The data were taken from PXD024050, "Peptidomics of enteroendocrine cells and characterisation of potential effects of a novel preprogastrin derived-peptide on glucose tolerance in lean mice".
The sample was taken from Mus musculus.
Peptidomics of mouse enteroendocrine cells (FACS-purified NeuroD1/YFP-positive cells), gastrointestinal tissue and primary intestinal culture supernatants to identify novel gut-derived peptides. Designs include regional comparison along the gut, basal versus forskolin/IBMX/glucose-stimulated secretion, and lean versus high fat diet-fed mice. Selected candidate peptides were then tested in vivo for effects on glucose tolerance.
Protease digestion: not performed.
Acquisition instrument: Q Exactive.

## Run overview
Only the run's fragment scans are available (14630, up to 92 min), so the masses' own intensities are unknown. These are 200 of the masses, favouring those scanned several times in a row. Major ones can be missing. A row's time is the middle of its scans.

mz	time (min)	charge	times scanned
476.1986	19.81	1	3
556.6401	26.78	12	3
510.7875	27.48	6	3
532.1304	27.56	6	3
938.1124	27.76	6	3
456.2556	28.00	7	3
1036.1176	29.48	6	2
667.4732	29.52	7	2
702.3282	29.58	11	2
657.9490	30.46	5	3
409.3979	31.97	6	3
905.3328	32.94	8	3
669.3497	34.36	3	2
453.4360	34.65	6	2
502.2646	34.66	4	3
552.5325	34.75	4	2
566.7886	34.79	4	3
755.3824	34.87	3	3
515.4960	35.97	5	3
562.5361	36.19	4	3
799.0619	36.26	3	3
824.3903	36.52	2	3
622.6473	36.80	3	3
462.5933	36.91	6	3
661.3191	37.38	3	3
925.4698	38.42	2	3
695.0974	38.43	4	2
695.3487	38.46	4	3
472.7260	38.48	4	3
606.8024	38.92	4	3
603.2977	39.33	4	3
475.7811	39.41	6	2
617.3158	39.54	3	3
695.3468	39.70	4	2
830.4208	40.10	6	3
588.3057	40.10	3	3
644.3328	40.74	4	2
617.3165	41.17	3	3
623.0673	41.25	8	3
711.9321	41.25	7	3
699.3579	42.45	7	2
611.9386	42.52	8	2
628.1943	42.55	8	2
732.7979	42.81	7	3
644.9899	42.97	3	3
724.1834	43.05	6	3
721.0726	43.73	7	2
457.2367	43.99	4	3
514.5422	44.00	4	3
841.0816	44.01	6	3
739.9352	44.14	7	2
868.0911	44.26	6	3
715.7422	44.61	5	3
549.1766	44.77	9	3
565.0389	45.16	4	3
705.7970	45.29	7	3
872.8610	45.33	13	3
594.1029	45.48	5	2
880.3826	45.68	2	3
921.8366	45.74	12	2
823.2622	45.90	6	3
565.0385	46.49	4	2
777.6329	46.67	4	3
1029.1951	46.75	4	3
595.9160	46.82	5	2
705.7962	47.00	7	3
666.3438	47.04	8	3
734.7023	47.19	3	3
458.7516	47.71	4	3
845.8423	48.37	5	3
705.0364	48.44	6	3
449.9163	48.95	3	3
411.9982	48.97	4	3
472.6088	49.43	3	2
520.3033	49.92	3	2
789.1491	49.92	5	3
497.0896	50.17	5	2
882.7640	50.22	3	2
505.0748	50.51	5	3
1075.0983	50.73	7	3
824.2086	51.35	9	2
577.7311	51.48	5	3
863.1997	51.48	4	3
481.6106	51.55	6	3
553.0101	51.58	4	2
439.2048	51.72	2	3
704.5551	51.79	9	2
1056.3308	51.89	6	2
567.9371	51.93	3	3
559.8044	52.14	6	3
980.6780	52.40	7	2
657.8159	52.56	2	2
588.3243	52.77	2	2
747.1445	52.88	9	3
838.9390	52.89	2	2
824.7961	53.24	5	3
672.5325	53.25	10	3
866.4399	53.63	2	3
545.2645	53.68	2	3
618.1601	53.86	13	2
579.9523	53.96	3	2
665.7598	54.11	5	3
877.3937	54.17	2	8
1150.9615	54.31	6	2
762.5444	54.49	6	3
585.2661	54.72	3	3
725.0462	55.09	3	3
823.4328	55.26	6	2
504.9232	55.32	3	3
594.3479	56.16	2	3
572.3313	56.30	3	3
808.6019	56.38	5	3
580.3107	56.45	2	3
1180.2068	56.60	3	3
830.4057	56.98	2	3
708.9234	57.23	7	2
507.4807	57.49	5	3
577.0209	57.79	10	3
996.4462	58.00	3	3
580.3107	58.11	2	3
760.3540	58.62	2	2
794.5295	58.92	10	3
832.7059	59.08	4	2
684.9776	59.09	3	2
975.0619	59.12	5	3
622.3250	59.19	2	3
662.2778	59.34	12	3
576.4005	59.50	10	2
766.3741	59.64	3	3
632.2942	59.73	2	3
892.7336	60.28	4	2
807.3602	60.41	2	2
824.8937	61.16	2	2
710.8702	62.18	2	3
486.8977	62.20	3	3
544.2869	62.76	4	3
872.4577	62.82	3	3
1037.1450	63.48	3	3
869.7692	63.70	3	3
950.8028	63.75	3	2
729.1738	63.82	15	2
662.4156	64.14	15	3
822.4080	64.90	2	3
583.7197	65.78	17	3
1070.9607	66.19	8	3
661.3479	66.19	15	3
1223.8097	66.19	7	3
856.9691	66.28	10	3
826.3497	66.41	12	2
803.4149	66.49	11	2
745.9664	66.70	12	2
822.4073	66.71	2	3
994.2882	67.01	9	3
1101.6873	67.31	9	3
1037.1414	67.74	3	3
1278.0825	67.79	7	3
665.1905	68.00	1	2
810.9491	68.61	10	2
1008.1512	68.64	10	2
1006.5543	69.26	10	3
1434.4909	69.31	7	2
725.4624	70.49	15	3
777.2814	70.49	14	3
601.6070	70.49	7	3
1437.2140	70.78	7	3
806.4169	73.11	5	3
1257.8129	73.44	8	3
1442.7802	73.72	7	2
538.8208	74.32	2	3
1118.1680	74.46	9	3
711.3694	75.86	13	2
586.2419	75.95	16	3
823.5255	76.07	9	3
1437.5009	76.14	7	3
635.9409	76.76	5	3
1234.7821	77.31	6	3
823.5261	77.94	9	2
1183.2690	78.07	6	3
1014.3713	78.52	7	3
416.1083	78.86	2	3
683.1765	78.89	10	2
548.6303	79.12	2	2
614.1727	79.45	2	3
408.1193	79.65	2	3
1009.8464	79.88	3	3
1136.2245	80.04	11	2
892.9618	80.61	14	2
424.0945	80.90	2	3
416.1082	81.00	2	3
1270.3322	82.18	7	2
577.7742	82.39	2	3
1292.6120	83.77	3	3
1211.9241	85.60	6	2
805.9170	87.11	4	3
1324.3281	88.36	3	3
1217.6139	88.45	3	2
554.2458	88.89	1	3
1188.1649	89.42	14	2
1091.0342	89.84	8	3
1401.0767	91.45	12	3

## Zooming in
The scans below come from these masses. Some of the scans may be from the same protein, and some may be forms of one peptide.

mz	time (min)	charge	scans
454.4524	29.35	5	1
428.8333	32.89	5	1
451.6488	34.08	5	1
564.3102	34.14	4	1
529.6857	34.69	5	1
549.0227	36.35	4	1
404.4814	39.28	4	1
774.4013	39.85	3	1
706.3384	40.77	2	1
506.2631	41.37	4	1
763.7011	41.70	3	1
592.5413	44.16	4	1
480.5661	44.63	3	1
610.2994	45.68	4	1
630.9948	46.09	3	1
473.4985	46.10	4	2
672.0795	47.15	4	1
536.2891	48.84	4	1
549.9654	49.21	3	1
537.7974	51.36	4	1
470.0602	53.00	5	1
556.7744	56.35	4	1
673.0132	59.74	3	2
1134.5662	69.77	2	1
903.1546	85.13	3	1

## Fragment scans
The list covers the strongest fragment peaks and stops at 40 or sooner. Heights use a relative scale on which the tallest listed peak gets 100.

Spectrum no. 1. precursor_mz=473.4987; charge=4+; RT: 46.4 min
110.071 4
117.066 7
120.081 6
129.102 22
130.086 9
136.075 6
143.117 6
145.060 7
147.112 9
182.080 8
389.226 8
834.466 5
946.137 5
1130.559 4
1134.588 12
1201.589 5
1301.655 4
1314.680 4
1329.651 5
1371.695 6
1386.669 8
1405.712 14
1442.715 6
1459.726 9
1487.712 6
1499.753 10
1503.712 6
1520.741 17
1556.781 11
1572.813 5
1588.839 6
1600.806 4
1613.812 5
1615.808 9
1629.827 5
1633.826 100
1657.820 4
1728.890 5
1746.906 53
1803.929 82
Putative peptide: SGILDRDTMRELAQGTK - fairly high, 90%
Fragment matches: a2 (117.066) | y1-H2O (129.102) | y1-NH3 (130.086) | b2 (145.060) | y1 (147.112) | y10 (1134.588) | y12 (1405.712) | y13-NH3 (1503.712) | y13 (1520.741) | y14-H2O (1615.808) | y14 (1633.826) | y15-H2O (1728.890) | y15 (1746.906) | y16 (1803.929)

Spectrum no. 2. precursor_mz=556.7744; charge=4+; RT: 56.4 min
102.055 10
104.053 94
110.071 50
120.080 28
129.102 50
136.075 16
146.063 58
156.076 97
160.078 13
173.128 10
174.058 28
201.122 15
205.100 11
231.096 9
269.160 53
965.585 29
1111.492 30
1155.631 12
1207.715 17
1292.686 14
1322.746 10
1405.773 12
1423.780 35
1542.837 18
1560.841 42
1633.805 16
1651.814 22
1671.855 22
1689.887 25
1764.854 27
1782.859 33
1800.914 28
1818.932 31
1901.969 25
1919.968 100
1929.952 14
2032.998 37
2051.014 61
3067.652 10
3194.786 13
Putative peptide: [Acetyl]-MMTEEHTDLEARIIKDIH - high, 99%
Fragment matches: immonium E (102.055) | immonium M (104.053) | immonium H (110.071) | a1 (146.063) | y1 (156.076) | b1 (174.058) | int TE (231.096) | y2 (269.160) | y8 (965.585) | y10 (1207.715) | y11 (1322.746) | y12-H2O (1405.773) | y12 (1423.780) | y13-H2O (1542.837) | y13 (1560.841) | y14 (1689.887) | y15-H2O (1800.914) | y15 (1818.932) | y16-H2O (1901.969) | y16 (1919.968) | y17-H2O (2032.998) | y17 (2051.014)

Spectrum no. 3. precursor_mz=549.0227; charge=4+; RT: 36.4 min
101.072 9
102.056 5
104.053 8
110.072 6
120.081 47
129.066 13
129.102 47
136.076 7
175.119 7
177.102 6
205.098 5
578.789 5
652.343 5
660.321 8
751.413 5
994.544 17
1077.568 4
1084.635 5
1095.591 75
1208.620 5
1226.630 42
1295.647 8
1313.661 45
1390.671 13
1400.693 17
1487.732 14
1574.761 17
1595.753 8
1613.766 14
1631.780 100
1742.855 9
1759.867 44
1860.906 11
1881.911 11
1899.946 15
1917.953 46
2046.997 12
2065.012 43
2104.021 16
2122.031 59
Putative peptide: AGFGTKGSSSSMTSRVYQVSR - high, 99%
Fragment matches: a2 (101.072) | immonium M (104.053) | immonium F (120.081) | b2 (129.066) | immonium Y (136.076) | y1 (175.119) | int GF-CO (177.102) | int GF (205.098) | y5 (652.343) | y6 (751.413) | y8 (994.544) | y9-H2O (1077.568) | y9 (1095.591) | y10-H2O (1208.620) | y10 (1226.630) | y11-H2O (1295.647) | y11 (1313.661) | y12 (1400.693) | y13 (1487.732) | y14 (1574.761) | y15-H2O (1613.766) | y15 (1631.780) | y16-NH3 (1742.855) | y16 (1759.867) | y17 (1860.906) | y18-H2O (1899.946) | y18 (1917.953) | y19-H2O (2046.997) | y19 (2065.012) | y20-H2O (2104.021) | y20 (2122.031)

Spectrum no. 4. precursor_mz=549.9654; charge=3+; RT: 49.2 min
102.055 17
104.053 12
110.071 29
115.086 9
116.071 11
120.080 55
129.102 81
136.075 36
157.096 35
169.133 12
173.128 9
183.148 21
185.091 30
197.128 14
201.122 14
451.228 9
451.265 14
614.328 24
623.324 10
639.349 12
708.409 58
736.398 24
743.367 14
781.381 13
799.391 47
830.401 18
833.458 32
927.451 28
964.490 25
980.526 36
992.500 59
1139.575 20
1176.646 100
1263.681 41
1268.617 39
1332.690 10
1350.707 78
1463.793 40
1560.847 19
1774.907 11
Putative peptide: SPLSSPVFPRAGFGTK - high, 99%
Fragment matches: y2-NH3++ (116.071) | immonium F (120.080) | y1-H2O (129.102) | a2 (157.096) | int PV-CO (169.133) | int LS-CO (173.128) | b2 (185.091) | int PV (197.128) | int LS (201.122) | y8 (833.458) | y9 (980.526) | y11 (1176.646) | y12 (1263.681) | y13-H2O (1332.690) | y13 (1350.707) | y14 (1463.793) | y15 (1560.847)

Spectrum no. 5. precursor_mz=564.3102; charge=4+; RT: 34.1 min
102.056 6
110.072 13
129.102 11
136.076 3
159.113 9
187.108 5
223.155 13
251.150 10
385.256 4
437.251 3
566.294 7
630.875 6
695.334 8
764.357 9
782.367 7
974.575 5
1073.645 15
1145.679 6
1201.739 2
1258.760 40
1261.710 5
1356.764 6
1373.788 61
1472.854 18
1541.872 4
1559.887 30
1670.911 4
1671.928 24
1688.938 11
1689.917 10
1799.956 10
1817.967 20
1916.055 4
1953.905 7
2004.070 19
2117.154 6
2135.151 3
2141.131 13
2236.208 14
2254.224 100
Putative peptide: HISVEESVDGKVVSSRKREI - high, 99%
Fragment matches: immonium E (102.056) | immonium H (110.072) | int SV-CO (159.113) | int SV (187.108) | a2 (223.155) | b2 (251.150) | b4 (437.251) | b5 (566.294) | b6 (695.334) | b7-H2O (764.357) | b7 (782.367) | y8 (974.575) | y9 (1073.645) | y10 (1201.739) | y11 (1258.760) | y12-NH3 (1356.764) | y12 (1373.788) | y13 (1472.854) | y14-H2O (1541.872) | y14 (1559.887) | y15-H2O (1670.911) | y15 (1688.938) | y16-H2O (1799.956) | y16 (1817.967) | y18 (2004.070) | y19 (2117.154) | p (2254.224)

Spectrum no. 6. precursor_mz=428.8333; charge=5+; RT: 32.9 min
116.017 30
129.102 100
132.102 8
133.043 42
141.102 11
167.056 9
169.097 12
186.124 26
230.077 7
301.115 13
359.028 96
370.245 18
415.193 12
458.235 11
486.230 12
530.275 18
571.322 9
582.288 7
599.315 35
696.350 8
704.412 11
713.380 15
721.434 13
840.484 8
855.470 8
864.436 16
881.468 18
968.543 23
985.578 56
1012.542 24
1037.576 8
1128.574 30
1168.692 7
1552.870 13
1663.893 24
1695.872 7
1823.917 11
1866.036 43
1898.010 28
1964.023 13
Putative peptide: GKNDAIKIGAC[Carbamidomethyl]PAKKPAQC[Carbamidomethyl]L - fairly high, 90%
Fragment matches: y1 (132.102) | immonium C(cam) (133.043) | b2-NH3 (169.097) | b2 (186.124) | int NDA (301.115) | int KIGA (370.245) | b4 (415.193) | a5 (458.235) | b5 (486.230) | a6 (571.322) | b6-NH3 (582.288) | b6 (599.315) | b8 (840.484) | b10 (968.543) | y9 (1012.542) | b11 (1128.574) | b15 (1552.870) | y17-NH3 (1823.917)

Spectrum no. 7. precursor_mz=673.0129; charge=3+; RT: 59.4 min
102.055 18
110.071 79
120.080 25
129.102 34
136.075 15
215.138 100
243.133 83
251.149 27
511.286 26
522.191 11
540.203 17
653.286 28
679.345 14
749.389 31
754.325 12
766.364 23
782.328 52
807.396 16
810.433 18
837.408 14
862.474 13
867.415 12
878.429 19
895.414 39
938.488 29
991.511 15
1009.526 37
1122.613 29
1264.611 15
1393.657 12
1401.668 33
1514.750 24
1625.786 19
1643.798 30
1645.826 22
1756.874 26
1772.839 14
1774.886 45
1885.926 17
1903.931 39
Putative peptide: IEESGEHIIAGAGELHLEI - high, 98%
Fragment matches: immonium E (102.055) | immonium H (110.071) | a2 (215.138) | b2 (243.133) | int HI (251.149) | y4 (511.286) | b7 (782.328) | y7 (810.433) | a8 (867.415) | b8 (895.414) | y9 (938.488) | y10-H2O (991.511) | y10 (1009.526) | y11 (1122.613) | b13 (1264.611) | b14 (1393.657) | b16-H2O (1625.786) | b16 (1643.798) | b17 (1756.874) | y17 (1774.886) | b18 (1885.926) | y18 (1903.931)

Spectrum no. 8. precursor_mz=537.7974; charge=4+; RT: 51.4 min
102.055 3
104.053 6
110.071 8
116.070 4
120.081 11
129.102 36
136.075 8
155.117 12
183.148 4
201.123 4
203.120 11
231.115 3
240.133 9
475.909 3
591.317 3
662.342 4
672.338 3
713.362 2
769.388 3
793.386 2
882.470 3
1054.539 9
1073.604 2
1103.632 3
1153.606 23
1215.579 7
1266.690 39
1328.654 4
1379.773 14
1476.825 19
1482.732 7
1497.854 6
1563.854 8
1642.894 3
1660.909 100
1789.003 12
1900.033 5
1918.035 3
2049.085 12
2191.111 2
Putative peptide: VMEKPSPLLVGREFVRQY - high, 99%
Fragment matches: immonium E (102.055) | immonium M (104.053) | immonium F (120.081) | immonium Y (136.075) | a2 (203.120) | b2 (231.115) | b6 (672.338) | b7 (769.388) | b8 (882.470) | y8 (1054.539) | y9 (1153.606) | y10 (1266.690) | y11 (1379.773) | y12 (1476.825) | y13 (1563.854) | y14-H2O (1642.894) | y14 (1660.909) | y15 (1789.003) | y16-H2O (1900.033) | y16 (1918.035) | y17 (2049.085)

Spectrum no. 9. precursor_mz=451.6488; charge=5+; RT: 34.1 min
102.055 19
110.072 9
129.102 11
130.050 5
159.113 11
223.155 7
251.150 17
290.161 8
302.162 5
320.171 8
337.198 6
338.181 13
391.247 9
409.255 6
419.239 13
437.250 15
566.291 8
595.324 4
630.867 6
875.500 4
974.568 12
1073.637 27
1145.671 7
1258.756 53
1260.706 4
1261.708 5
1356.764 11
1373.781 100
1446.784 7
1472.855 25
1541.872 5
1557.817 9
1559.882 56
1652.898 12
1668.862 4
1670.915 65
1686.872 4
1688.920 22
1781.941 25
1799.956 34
Same neutral mass as scan 5, in a different charge state and at about the same time. Recurring here: scan 5's b5, y8, y9, y11, y12, y13, y14 and y15.
Putative peptide: HISVEESVDGKVVSSRKREI - high, 99%
Fragment matches: immonium E (102.055) | immonium H (110.072) | a2 (223.155) | b2 (251.150) | b3-H2O (320.171) | b3 (338.181) | a4 (409.255) | b4-H2O (419.239) | b4 (437.250) | b5 (566.291) | y7 (875.500) | y8 (974.568) | y9 (1073.637) | y11 (1258.756) | y12-NH3 (1356.764) | y12 (1373.781) | y13 (1472.855) | y14-H2O (1541.872) | y14 (1559.882) | y15-H2O (1670.915) | y15 (1688.920) | y16-H2O (1799.956)

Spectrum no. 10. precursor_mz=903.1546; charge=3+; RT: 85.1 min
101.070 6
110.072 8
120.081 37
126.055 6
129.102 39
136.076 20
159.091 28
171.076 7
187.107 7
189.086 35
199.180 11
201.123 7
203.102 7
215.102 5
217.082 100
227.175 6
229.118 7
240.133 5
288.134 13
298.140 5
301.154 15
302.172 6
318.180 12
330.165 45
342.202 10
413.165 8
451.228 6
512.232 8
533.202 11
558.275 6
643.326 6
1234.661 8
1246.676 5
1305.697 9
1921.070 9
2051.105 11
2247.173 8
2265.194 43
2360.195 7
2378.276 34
Putative peptide: SEILDVESVLAATKLDKESFLTWL - fairly high, 90%
Fragment matches: immonium F (120.081) | immonium W (159.091) | int SV (187.107) | a2 (189.086) | int IL-CO (199.180) | int LD-CO (201.123) | int DV (215.102) | b2 (217.082) | int IL (227.175) | int LD (229.118) | int TW (288.134) | a3 (302.172) | y2 (318.180) | b3 (330.165) | int ILD (342.202) | b5 (558.275) | y18 (2051.105) | y20-H2O (2247.173) | y20 (2265.194) | y21 (2378.276)

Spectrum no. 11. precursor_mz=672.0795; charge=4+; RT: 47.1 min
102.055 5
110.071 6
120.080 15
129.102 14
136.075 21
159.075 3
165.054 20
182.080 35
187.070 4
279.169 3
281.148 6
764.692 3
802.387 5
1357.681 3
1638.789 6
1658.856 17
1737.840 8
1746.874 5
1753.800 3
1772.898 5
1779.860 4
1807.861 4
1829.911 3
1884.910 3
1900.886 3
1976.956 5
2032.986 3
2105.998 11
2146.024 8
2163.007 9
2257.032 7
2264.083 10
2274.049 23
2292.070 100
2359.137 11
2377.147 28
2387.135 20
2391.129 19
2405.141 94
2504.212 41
Putative peptide: EEDREFESQAKRLKTEEGEIVY - fairly high, 90%
Fragment matches: a1 (102.055) | immonium F (120.080) | immonium Y (136.075) | int EG-CO (159.075) | y1 (182.080) | int EG (187.070) | y2 (281.148) | b19+++ (764.692) | b20+++ (802.387) | b14 (1746.874) | b15-H2O (1829.911) | b16 (1976.956) | b17 (2105.998) | b18 (2163.007) | b19-H2O (2274.049) | b19 (2292.070) | a20 (2377.147) | b20-H2O (2387.135) | b20 (2405.141) | b21 (2504.212)

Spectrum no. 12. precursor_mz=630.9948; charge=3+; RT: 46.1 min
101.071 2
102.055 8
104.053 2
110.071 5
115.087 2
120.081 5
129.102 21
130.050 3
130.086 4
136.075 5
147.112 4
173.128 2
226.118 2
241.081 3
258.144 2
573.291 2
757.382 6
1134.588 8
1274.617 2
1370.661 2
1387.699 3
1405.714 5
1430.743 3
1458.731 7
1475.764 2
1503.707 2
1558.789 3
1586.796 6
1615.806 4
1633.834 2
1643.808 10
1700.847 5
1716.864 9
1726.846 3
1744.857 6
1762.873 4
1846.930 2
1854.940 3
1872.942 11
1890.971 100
Same neutral mass as scan 1, at another charge and at about the same time. Recurring here: that scan's y1, y10, y12 and y14.
Putative peptide: SGILDRDTMRELAQGTK - high, 99%
Fragment matches: immonium Q (101.071) | immonium E (102.055) | immonium M (104.053) | y1-H2O (129.102) | y1-NH3 (130.086) | y1 (147.112) | b3 (258.144) | b10++ (573.291) | b7 (757.382) | y10 (1134.588) | b11 (1274.617) | b12-NH3 (1370.661) | b12 (1387.699) | y12 (1405.714) | a13 (1430.743) | b13 (1458.731) | y13-NH3 (1503.707) | a14 (1558.789) | b14 (1586.796) | y14-H2O (1615.806) | y14 (1633.834) | b15 (1643.808) | a16 (1716.864) | b16-H2O (1726.846) | b16 (1744.857) | p (1890.971)

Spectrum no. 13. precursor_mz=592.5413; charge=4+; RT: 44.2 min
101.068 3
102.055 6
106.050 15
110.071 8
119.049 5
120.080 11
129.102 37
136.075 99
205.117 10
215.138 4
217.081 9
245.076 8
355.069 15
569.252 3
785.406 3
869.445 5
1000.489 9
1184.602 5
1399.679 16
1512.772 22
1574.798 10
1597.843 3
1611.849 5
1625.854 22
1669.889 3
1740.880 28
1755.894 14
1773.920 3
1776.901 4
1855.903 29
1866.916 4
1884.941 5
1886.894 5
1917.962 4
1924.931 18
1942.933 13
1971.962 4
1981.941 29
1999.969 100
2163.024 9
Putative peptide: DESGKGKGIAGRQDILDDSGYVS - high, 99%
Fragment matches: immonium E (102.055) | y1 (106.050) | immonium Y (136.075) | y2 (205.117) | a2 (217.081) | b2 (245.076) | b14 (1399.679) | b15 (1512.772) | b16 (1625.854) | b17 (1740.880) | b18 (1855.903) | b19-H2O (1924.931) | b19 (1942.933) | a20 (1971.962) | b20-H2O (1981.941) | b20 (1999.969) | b21 (2163.024)

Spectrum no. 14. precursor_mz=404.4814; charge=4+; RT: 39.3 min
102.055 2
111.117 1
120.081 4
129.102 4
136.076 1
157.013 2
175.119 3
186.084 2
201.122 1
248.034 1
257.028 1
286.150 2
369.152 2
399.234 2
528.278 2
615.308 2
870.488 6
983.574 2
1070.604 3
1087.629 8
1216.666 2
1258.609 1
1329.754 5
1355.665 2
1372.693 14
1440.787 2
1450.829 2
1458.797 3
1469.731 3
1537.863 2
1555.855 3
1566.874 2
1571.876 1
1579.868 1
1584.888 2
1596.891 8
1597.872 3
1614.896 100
Putative peptide: [Acetyl]-SRIESLTRARIDR - fairly high, 90%
Fragment matches: a1 (102.055) | y1 (175.119) | b2 (286.150) | b3 (399.234) | b4 (528.278) | b5 (615.308) | y7-NH3 (870.488) | y8-NH3 (983.574) | y9-NH3 (1070.604) | y9 (1087.629) | y10 (1216.666) | y11 (1329.754) | b12 (1440.787) | p (1614.896)

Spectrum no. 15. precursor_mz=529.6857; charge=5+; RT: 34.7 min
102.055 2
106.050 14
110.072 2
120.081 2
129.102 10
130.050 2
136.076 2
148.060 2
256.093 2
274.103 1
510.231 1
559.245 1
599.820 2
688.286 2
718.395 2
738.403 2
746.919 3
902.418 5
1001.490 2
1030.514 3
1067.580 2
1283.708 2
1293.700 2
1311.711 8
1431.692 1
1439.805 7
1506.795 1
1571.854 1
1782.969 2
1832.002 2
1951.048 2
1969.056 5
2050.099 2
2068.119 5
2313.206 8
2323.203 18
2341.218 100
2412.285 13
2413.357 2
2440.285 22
Putative peptide: GSEVHTKKTVMIKTIETRDGEVVS - fairly high, 90%
Fragment matches: immonium E (102.055) | y1 (106.050) | immonium H (110.072) | b3-H2O (256.093) | b3 (274.103) | b5 (510.231) | b11++ (599.820) | b10 (1067.580) | a12 (1283.708) | b12-H2O (1293.700) | b12 (1311.711) | b13 (1439.805) | b16 (1782.969) | b21-H2O (2323.203) | b21 (2341.218) | a22 (2412.285) | b22 (2440.285)

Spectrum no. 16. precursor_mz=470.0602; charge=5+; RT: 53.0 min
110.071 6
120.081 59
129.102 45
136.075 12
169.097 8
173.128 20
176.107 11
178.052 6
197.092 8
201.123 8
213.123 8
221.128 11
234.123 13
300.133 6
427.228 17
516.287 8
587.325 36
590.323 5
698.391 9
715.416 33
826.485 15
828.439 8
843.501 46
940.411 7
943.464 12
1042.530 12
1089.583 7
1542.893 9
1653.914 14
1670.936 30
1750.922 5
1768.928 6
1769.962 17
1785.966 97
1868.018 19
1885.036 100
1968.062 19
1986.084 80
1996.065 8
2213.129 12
Putative peptide: VNFTVDQIRAIMDKKANIRN - high, 99%
Fragment matches: immonium F (120.081) | int TV-CO (173.128) | b2-NH3 (197.092) | int TV (201.123) | y4 (516.287) | y5 (587.325) | y6-NH3 (698.391) | y6 (715.416) | y7-NH3 (826.485) | y7 (843.501) | y9 (1089.583) | y13 (1542.893) | y14-NH3 (1653.914) | y14 (1670.936) | y15-NH3 (1768.928) | y15 (1785.966) | y16-NH3 (1868.018) | y16 (1885.036) | y17-H2O (1968.062) | y17 (1986.084)

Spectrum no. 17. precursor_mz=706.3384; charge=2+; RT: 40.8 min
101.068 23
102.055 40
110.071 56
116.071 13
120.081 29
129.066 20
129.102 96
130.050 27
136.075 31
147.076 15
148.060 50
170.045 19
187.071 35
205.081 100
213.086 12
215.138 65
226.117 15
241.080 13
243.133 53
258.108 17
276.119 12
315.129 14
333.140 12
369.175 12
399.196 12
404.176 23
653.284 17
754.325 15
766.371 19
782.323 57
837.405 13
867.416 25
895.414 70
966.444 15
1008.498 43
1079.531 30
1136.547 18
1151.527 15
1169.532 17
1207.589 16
Compared with scan 7, the neutral mass is about 605.35 Da lighter. The peaks in common include scan 7's b2, b7 and b8. Moved by the same mass: scan 7's y7 to 205.081 (y2 here), y9 to 333.140 (y4 here), y10 to 404.176 (y5 here), y17 to 1169.532 (y12 here).
Putative peptide: IEESGEHIIAGAGE - high, 98%
Fragment matches: immonium E (102.055) | immonium H (110.071) | int AG (129.066) | y1-H2O (130.050) | y1 (148.060) | y2-H2O (187.071) | y2 (205.081) | a2 (215.138) | b2 (243.133) | y3-H2O (258.108) | y3 (276.119) | y4-H2O (315.129) | y4 (333.140) | y5 (404.176) | b7 (782.323) | a8 (867.416) | b8 (895.414) | b9 (1008.498) | b10 (1079.531) | b11 (1136.547) | y12-H2O (1151.527) | y12 (1169.532) | b12 (1207.589)

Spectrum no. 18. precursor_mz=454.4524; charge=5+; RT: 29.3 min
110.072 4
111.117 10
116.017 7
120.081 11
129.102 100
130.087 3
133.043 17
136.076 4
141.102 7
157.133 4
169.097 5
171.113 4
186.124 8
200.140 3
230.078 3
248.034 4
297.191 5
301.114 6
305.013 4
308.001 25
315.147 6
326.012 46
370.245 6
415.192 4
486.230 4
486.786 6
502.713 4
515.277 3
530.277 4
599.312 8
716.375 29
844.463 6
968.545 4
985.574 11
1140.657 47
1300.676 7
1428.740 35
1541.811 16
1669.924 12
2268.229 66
Relative to scan 6, the neutral mass is about 128.10 Da heavier. Shared peaks include scan 6's b2, b4, b5, b6 and b10. Moved by the same mass: scan 6's y9 to 1140.657 (y10 here).
Putative peptide: GKNDAIKIGAC[Carbamidomethyl]PAKKPAQC[Carbamidomethyl]LK - high, 99%
Fragment matches: y1-H2O (129.102) | y1-NH3 (130.087) | immonium C(cam) (133.043) | b2-NH3 (169.097) | b2 (186.124) | int PAK (297.191) | int NDA (301.114) | int KIGA (370.245) | b4 (415.192) | b5 (486.230) | y8++ (486.786) | y4-H2O (530.277) | b6 (599.312) | y6 (716.375) | y7 (844.463) | b10 (968.545) | y10 (1140.657) | y11 (1300.676) | y13 (1428.740) | y14 (1541.811) | y15 (1669.924) | p (2268.229)

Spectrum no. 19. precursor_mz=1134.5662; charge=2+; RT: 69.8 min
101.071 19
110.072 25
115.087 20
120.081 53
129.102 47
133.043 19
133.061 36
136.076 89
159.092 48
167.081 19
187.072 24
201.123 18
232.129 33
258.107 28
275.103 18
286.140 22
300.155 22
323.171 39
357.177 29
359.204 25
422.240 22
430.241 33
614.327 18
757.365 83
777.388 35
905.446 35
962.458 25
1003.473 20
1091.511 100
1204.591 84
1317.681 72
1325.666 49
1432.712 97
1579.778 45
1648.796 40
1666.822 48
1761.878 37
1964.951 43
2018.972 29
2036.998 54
Putative peptide: TTRAPSYGAGELLDFSLADAVN - high, 99%
Fragment matches: immonium F (120.081) | y1 (133.061) | immonium Y (136.076) | int GE (187.072) | int SL (201.123) | y2 (232.129) | int AGE (258.107) | y3-NH3 (286.140) | int GEL (300.155) | int ADAV (357.177) | b3 (359.204) | b4 (430.241) | b6 (614.327) | b7 (777.388) | b9 (905.446) | b11 (1091.511) | b12 (1204.591) | b13 (1317.681) | b14 (1432.712) | b15 (1579.778) | b16-H2O (1648.796) | b16 (1666.822) | b17-H2O (1761.878) | b20-H2O (2018.972) | b20 (2036.998)

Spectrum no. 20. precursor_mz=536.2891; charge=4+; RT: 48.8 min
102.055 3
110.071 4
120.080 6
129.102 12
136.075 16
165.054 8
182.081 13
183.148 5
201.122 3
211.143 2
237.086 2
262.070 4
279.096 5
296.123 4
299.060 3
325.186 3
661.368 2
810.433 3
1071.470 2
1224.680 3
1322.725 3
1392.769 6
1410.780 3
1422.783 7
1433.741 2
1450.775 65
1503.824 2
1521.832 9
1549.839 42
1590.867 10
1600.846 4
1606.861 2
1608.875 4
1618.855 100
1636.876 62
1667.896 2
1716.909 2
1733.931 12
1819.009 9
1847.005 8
Putative peptide: PEKRPFERLPAEVSPINY - fairly high, 90%
Fragment matches: immonium E (102.055) | immonium F (120.080) | immonium Y (136.075) | y1 (182.081) | int LP-CO (183.148) | int LP (211.143) | y2-NH3 (279.096) | y2 (296.123) | int PIN (325.186) | b11++ (661.368) | b14-NH3++ (810.433) | a12 (1422.783) | b12-NH3 (1433.741) | b12 (1450.775) | b13 (1549.839) | a14 (1608.875) | b14-H2O (1618.855) | b14 (1636.876) | b15-NH3 (1716.909) | b15 (1733.931) | a16 (1819.009) | b16 (1847.005)

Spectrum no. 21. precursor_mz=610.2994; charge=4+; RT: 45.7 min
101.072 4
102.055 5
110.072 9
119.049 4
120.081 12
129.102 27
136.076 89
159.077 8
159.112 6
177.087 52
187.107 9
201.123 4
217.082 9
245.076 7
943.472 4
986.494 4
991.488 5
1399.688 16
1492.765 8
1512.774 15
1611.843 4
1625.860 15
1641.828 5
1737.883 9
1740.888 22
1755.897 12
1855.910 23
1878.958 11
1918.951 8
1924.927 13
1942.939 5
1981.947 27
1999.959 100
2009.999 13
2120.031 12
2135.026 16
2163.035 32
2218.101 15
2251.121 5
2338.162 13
Against scan 13, this peptide measures about 71.03 Da heavier. Shared peaks include that scan's b14, b15, b16, b17, b18, b19, b20 and b21. Moved by the same mass: that scan's y1 to 177.087 (y2 here).
Putative peptide: DESGKGKGIAGRQDILDDSGYVSA - fairly high, 90%
Fragment matches: immonium Q (101.072) | immonium E (102.055) | immonium Y (136.076) | y2-H2O (159.077) | int VS-CO (159.112) | y2 (177.087) | int VS (187.107) | a2 (217.082) | b2 (245.076) | b10 (943.472) | b20-H2O++ (991.488) | b14 (1399.688) | b15 (1512.774) | b16 (1625.860) | b17 (1740.888) | b18 (1855.910) | b19-H2O (1924.927) | b19 (1942.939) | b20-H2O (1981.947) | b20 (1999.959) | a21 (2135.026) | b21 (2163.035)

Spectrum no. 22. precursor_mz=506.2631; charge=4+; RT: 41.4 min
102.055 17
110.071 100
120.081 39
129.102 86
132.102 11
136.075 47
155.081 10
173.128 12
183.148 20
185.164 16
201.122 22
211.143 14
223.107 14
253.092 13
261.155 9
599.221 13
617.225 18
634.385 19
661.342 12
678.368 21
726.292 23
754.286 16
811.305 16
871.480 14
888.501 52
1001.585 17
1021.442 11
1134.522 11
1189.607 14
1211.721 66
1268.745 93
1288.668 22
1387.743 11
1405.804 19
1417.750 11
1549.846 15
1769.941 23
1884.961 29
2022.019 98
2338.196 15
Putative peptide: HDGYGSHGPLLPLPSRYR - high, 99%
Fragment matches: immonium H (110.071) | immonium Y (136.075) | int GP (155.081) | int PL-CO (183.148) | int PL (211.143) | b2 (253.092) | b6-H2O (599.221) | b6 (617.225) | y5-NH3 (661.342) | y5 (678.368) | a7 (726.292) | b7 (754.286) | b8 (811.305) | y7-NH3 (871.480) | y7 (888.501) | y8 (1001.585) | b10 (1021.442) | b11 (1134.522) | y10 (1211.721) | y11 (1268.745) | y12 (1405.804) | y14 (1549.846) | y16 (1769.941) | y17 (1884.961) | p (2022.019)

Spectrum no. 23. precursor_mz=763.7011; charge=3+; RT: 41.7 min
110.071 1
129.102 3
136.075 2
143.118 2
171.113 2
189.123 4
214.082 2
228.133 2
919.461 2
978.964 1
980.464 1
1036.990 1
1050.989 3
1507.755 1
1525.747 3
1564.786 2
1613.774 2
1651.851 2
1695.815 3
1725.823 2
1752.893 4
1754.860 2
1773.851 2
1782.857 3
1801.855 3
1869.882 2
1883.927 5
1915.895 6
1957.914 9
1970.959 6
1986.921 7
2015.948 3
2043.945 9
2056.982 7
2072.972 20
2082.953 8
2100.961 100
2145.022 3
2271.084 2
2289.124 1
Putative peptide: GSSSSMTSRVYQVSRTSGGAGGLG - high, 99%
Fragment matches: immonium Y (136.075) | y2-H2O (171.113) | y2 (189.123) | b3-H2O (214.082) | y3-H2O (228.133) | y11 (919.461) | b10 (980.464) | b22++ (1050.989) | b15 (1613.774) | y17 (1651.851) | y18 (1752.893) | a17 (1773.851) | b17 (1801.855) | y19 (1883.927) | b19 (1915.895) | y20 (1970.959) | b20 (1986.921) | a21 (2015.948) | b21 (2043.945) | a22 (2072.972) | b22-H2O (2082.953) | b22 (2100.961) | y22 (2145.022)

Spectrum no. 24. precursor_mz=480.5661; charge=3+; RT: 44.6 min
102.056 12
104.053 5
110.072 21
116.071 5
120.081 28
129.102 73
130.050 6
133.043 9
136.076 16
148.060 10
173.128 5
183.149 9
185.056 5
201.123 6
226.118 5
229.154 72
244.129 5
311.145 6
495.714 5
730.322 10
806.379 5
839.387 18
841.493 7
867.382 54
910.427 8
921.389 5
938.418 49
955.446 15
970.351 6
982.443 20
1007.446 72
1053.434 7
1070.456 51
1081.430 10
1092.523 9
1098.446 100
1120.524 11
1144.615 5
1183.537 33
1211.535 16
Putative peptide: KDLEEDHAC[Carbamidomethyl]IPI - high, 99%
Fragment matches: immonium E (102.056) | immonium H (110.072) | immonium C(cam) (133.043) | b2-H2O (226.118) | y2 (229.154) | b2 (244.129) | b6 (730.322) | a7 (839.387) | b7 (867.382) | a8 (910.427) | b8-NH3 (921.389) | b8 (938.418) | a9 (1070.456) | b9-NH3 (1081.430) | b9 (1098.446) | a10 (1183.537) | b10 (1211.535)

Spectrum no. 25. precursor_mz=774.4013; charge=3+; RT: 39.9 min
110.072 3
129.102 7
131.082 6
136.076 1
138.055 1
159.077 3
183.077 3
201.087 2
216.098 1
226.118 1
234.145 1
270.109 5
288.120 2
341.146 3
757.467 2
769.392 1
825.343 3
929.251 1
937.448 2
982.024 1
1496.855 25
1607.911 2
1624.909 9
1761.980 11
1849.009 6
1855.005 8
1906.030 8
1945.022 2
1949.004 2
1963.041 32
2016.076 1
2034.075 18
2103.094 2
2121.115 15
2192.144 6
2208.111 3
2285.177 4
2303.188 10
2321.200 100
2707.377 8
Putative peptide: [Acetyl]-SASAGGSHQPSQSRAIPTRTVAI - fairly high, 90%
Fragment matches: immonium H (110.072) | int AS-CO (131.082) | int AS (159.077) | b2-H2O (183.077) | b2 (201.087) | int SQ (216.098) | int QP (226.118) | b3-H2O (270.109) | b3 (288.120) | b4-H2O (341.146) | y7 (757.467) | b9 (825.343) | y19++ (982.024) | y14 (1496.855) | y15-NH3 (1607.911) | y15 (1624.909) | y16 (1761.980) | y17 (1849.009) | y18 (1906.030) | y19-H2O (1945.022) | y19 (1963.041) | y20-H2O (2016.076) | y20 (2034.075) | y21-H2O (2103.094) | y21 (2121.115) | y22 (2192.144) | p (2321.200)

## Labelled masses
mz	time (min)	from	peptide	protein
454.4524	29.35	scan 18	GKNDAIKIGAC[Carbamidomethyl]PAKKPAQC[Carbamidomethyl]LK	Slpi
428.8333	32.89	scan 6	GKNDAIKIGAC[Carbamidomethyl]PAKKPAQC[Carbamidomethyl]L	Slpi
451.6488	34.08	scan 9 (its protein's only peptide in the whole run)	HISVEESVDGKVVSSRKREI	Krt15 (or a close relative) (rests on one peptide)
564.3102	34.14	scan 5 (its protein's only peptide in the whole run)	HISVEESVDGKVVSSRKREI	Krt15 (or a close relative) (rests on one peptide)
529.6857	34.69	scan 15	GSEVHTKKTVMIKTIETRDGEVVS	Des
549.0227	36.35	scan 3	AGFGTKGSSSSMTSRVYQVSR	Des
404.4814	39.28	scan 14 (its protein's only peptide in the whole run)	[Acetyl]-SRIESLTRARIDR	Arhgef2 (rests on one peptide)
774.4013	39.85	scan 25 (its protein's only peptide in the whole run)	[Acetyl]-SASAGGSHQPSQSRAIPTRTVAI	Eif4ebp2 (rests on one peptide)
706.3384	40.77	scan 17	IEESGEHIIAGAGE	Eef2
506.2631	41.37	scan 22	HDGYGSHGPLLPLPSRYR	Hnrnpll
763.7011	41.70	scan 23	GSSSSMTSRVYQVSRTSGGAGGLG	Des
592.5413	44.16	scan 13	DESGKGKGIAGRQDILDDSGYVS	Tppp3
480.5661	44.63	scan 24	KDLEEDHAC[Carbamidomethyl]IPI	Eef2
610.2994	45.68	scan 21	DESGKGKGIAGRQDILDDSGYVSA	Tppp3
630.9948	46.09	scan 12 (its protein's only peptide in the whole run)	SGILDRDTMRELAQGTK	Eppk1 (rests on one peptide)
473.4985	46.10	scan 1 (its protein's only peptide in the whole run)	SGILDRDTMRELAQGTK	Eppk1 (rests on one peptide)
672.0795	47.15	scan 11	EEDREFESQAKRLKTEEGEIVY	Hnrnpll
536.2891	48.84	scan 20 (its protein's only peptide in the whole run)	PEKRPFERLPAEVSPINY	Npepps (rests on one peptide)
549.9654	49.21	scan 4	SPLSSPVFPRAGFGTK	Des
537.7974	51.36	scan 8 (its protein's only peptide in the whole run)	VMEKPSPLLVGREFVRQY	G3bp1 (or a close relative) (rests on one peptide)
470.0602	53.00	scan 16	VNFTVDQIRAIMDKKANIRN	Eef2
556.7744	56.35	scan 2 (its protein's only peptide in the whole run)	[Acetyl]-MMTEEHTDLEARIIKDIH	Cav3 (rests on one peptide)
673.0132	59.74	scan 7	IEESGEHIIAGAGELHLEI	Eef2
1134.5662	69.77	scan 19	TTRAPSYGAGELLDFSLADAVN	Des
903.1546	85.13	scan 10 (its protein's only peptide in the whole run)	SEILDVESVLAATKLDKESFLTWL	Yap1 (rests on one peptide)

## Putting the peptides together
- Scans 3, 4, 15, 19 and 23: 5 peptides of Desmin (Des, P31001). These scans cover residues 28-67, 76-97 and 436-459 of its 469 residues.
- Scans 6 and 18: 2 peptides of Antileukoproteinase (Slpi, P97430). These scans cover residues 26-46 of its 131 residues.
- Scans 7, 16, 17 and 24: 4 peptides of Elongation factor 2 (Eef2, P58252). These scans cover residues 2-21, 538-556 and 559-570 of its 858 residues.
- Scans 11 and 22: 2 peptides of Heterogeneous nuclear ribonucleoprotein L-like (Hnrnpll, Q921F4). These scans cover residues 15-36 and 337-354 of its 591 residues.
- Scans 13 and 21: 2 peptides of Tubulin polymerization-promoting protein family member 3 (Tppp3, Q9CRB6). These scans cover residues 140-163 of its 176 residues.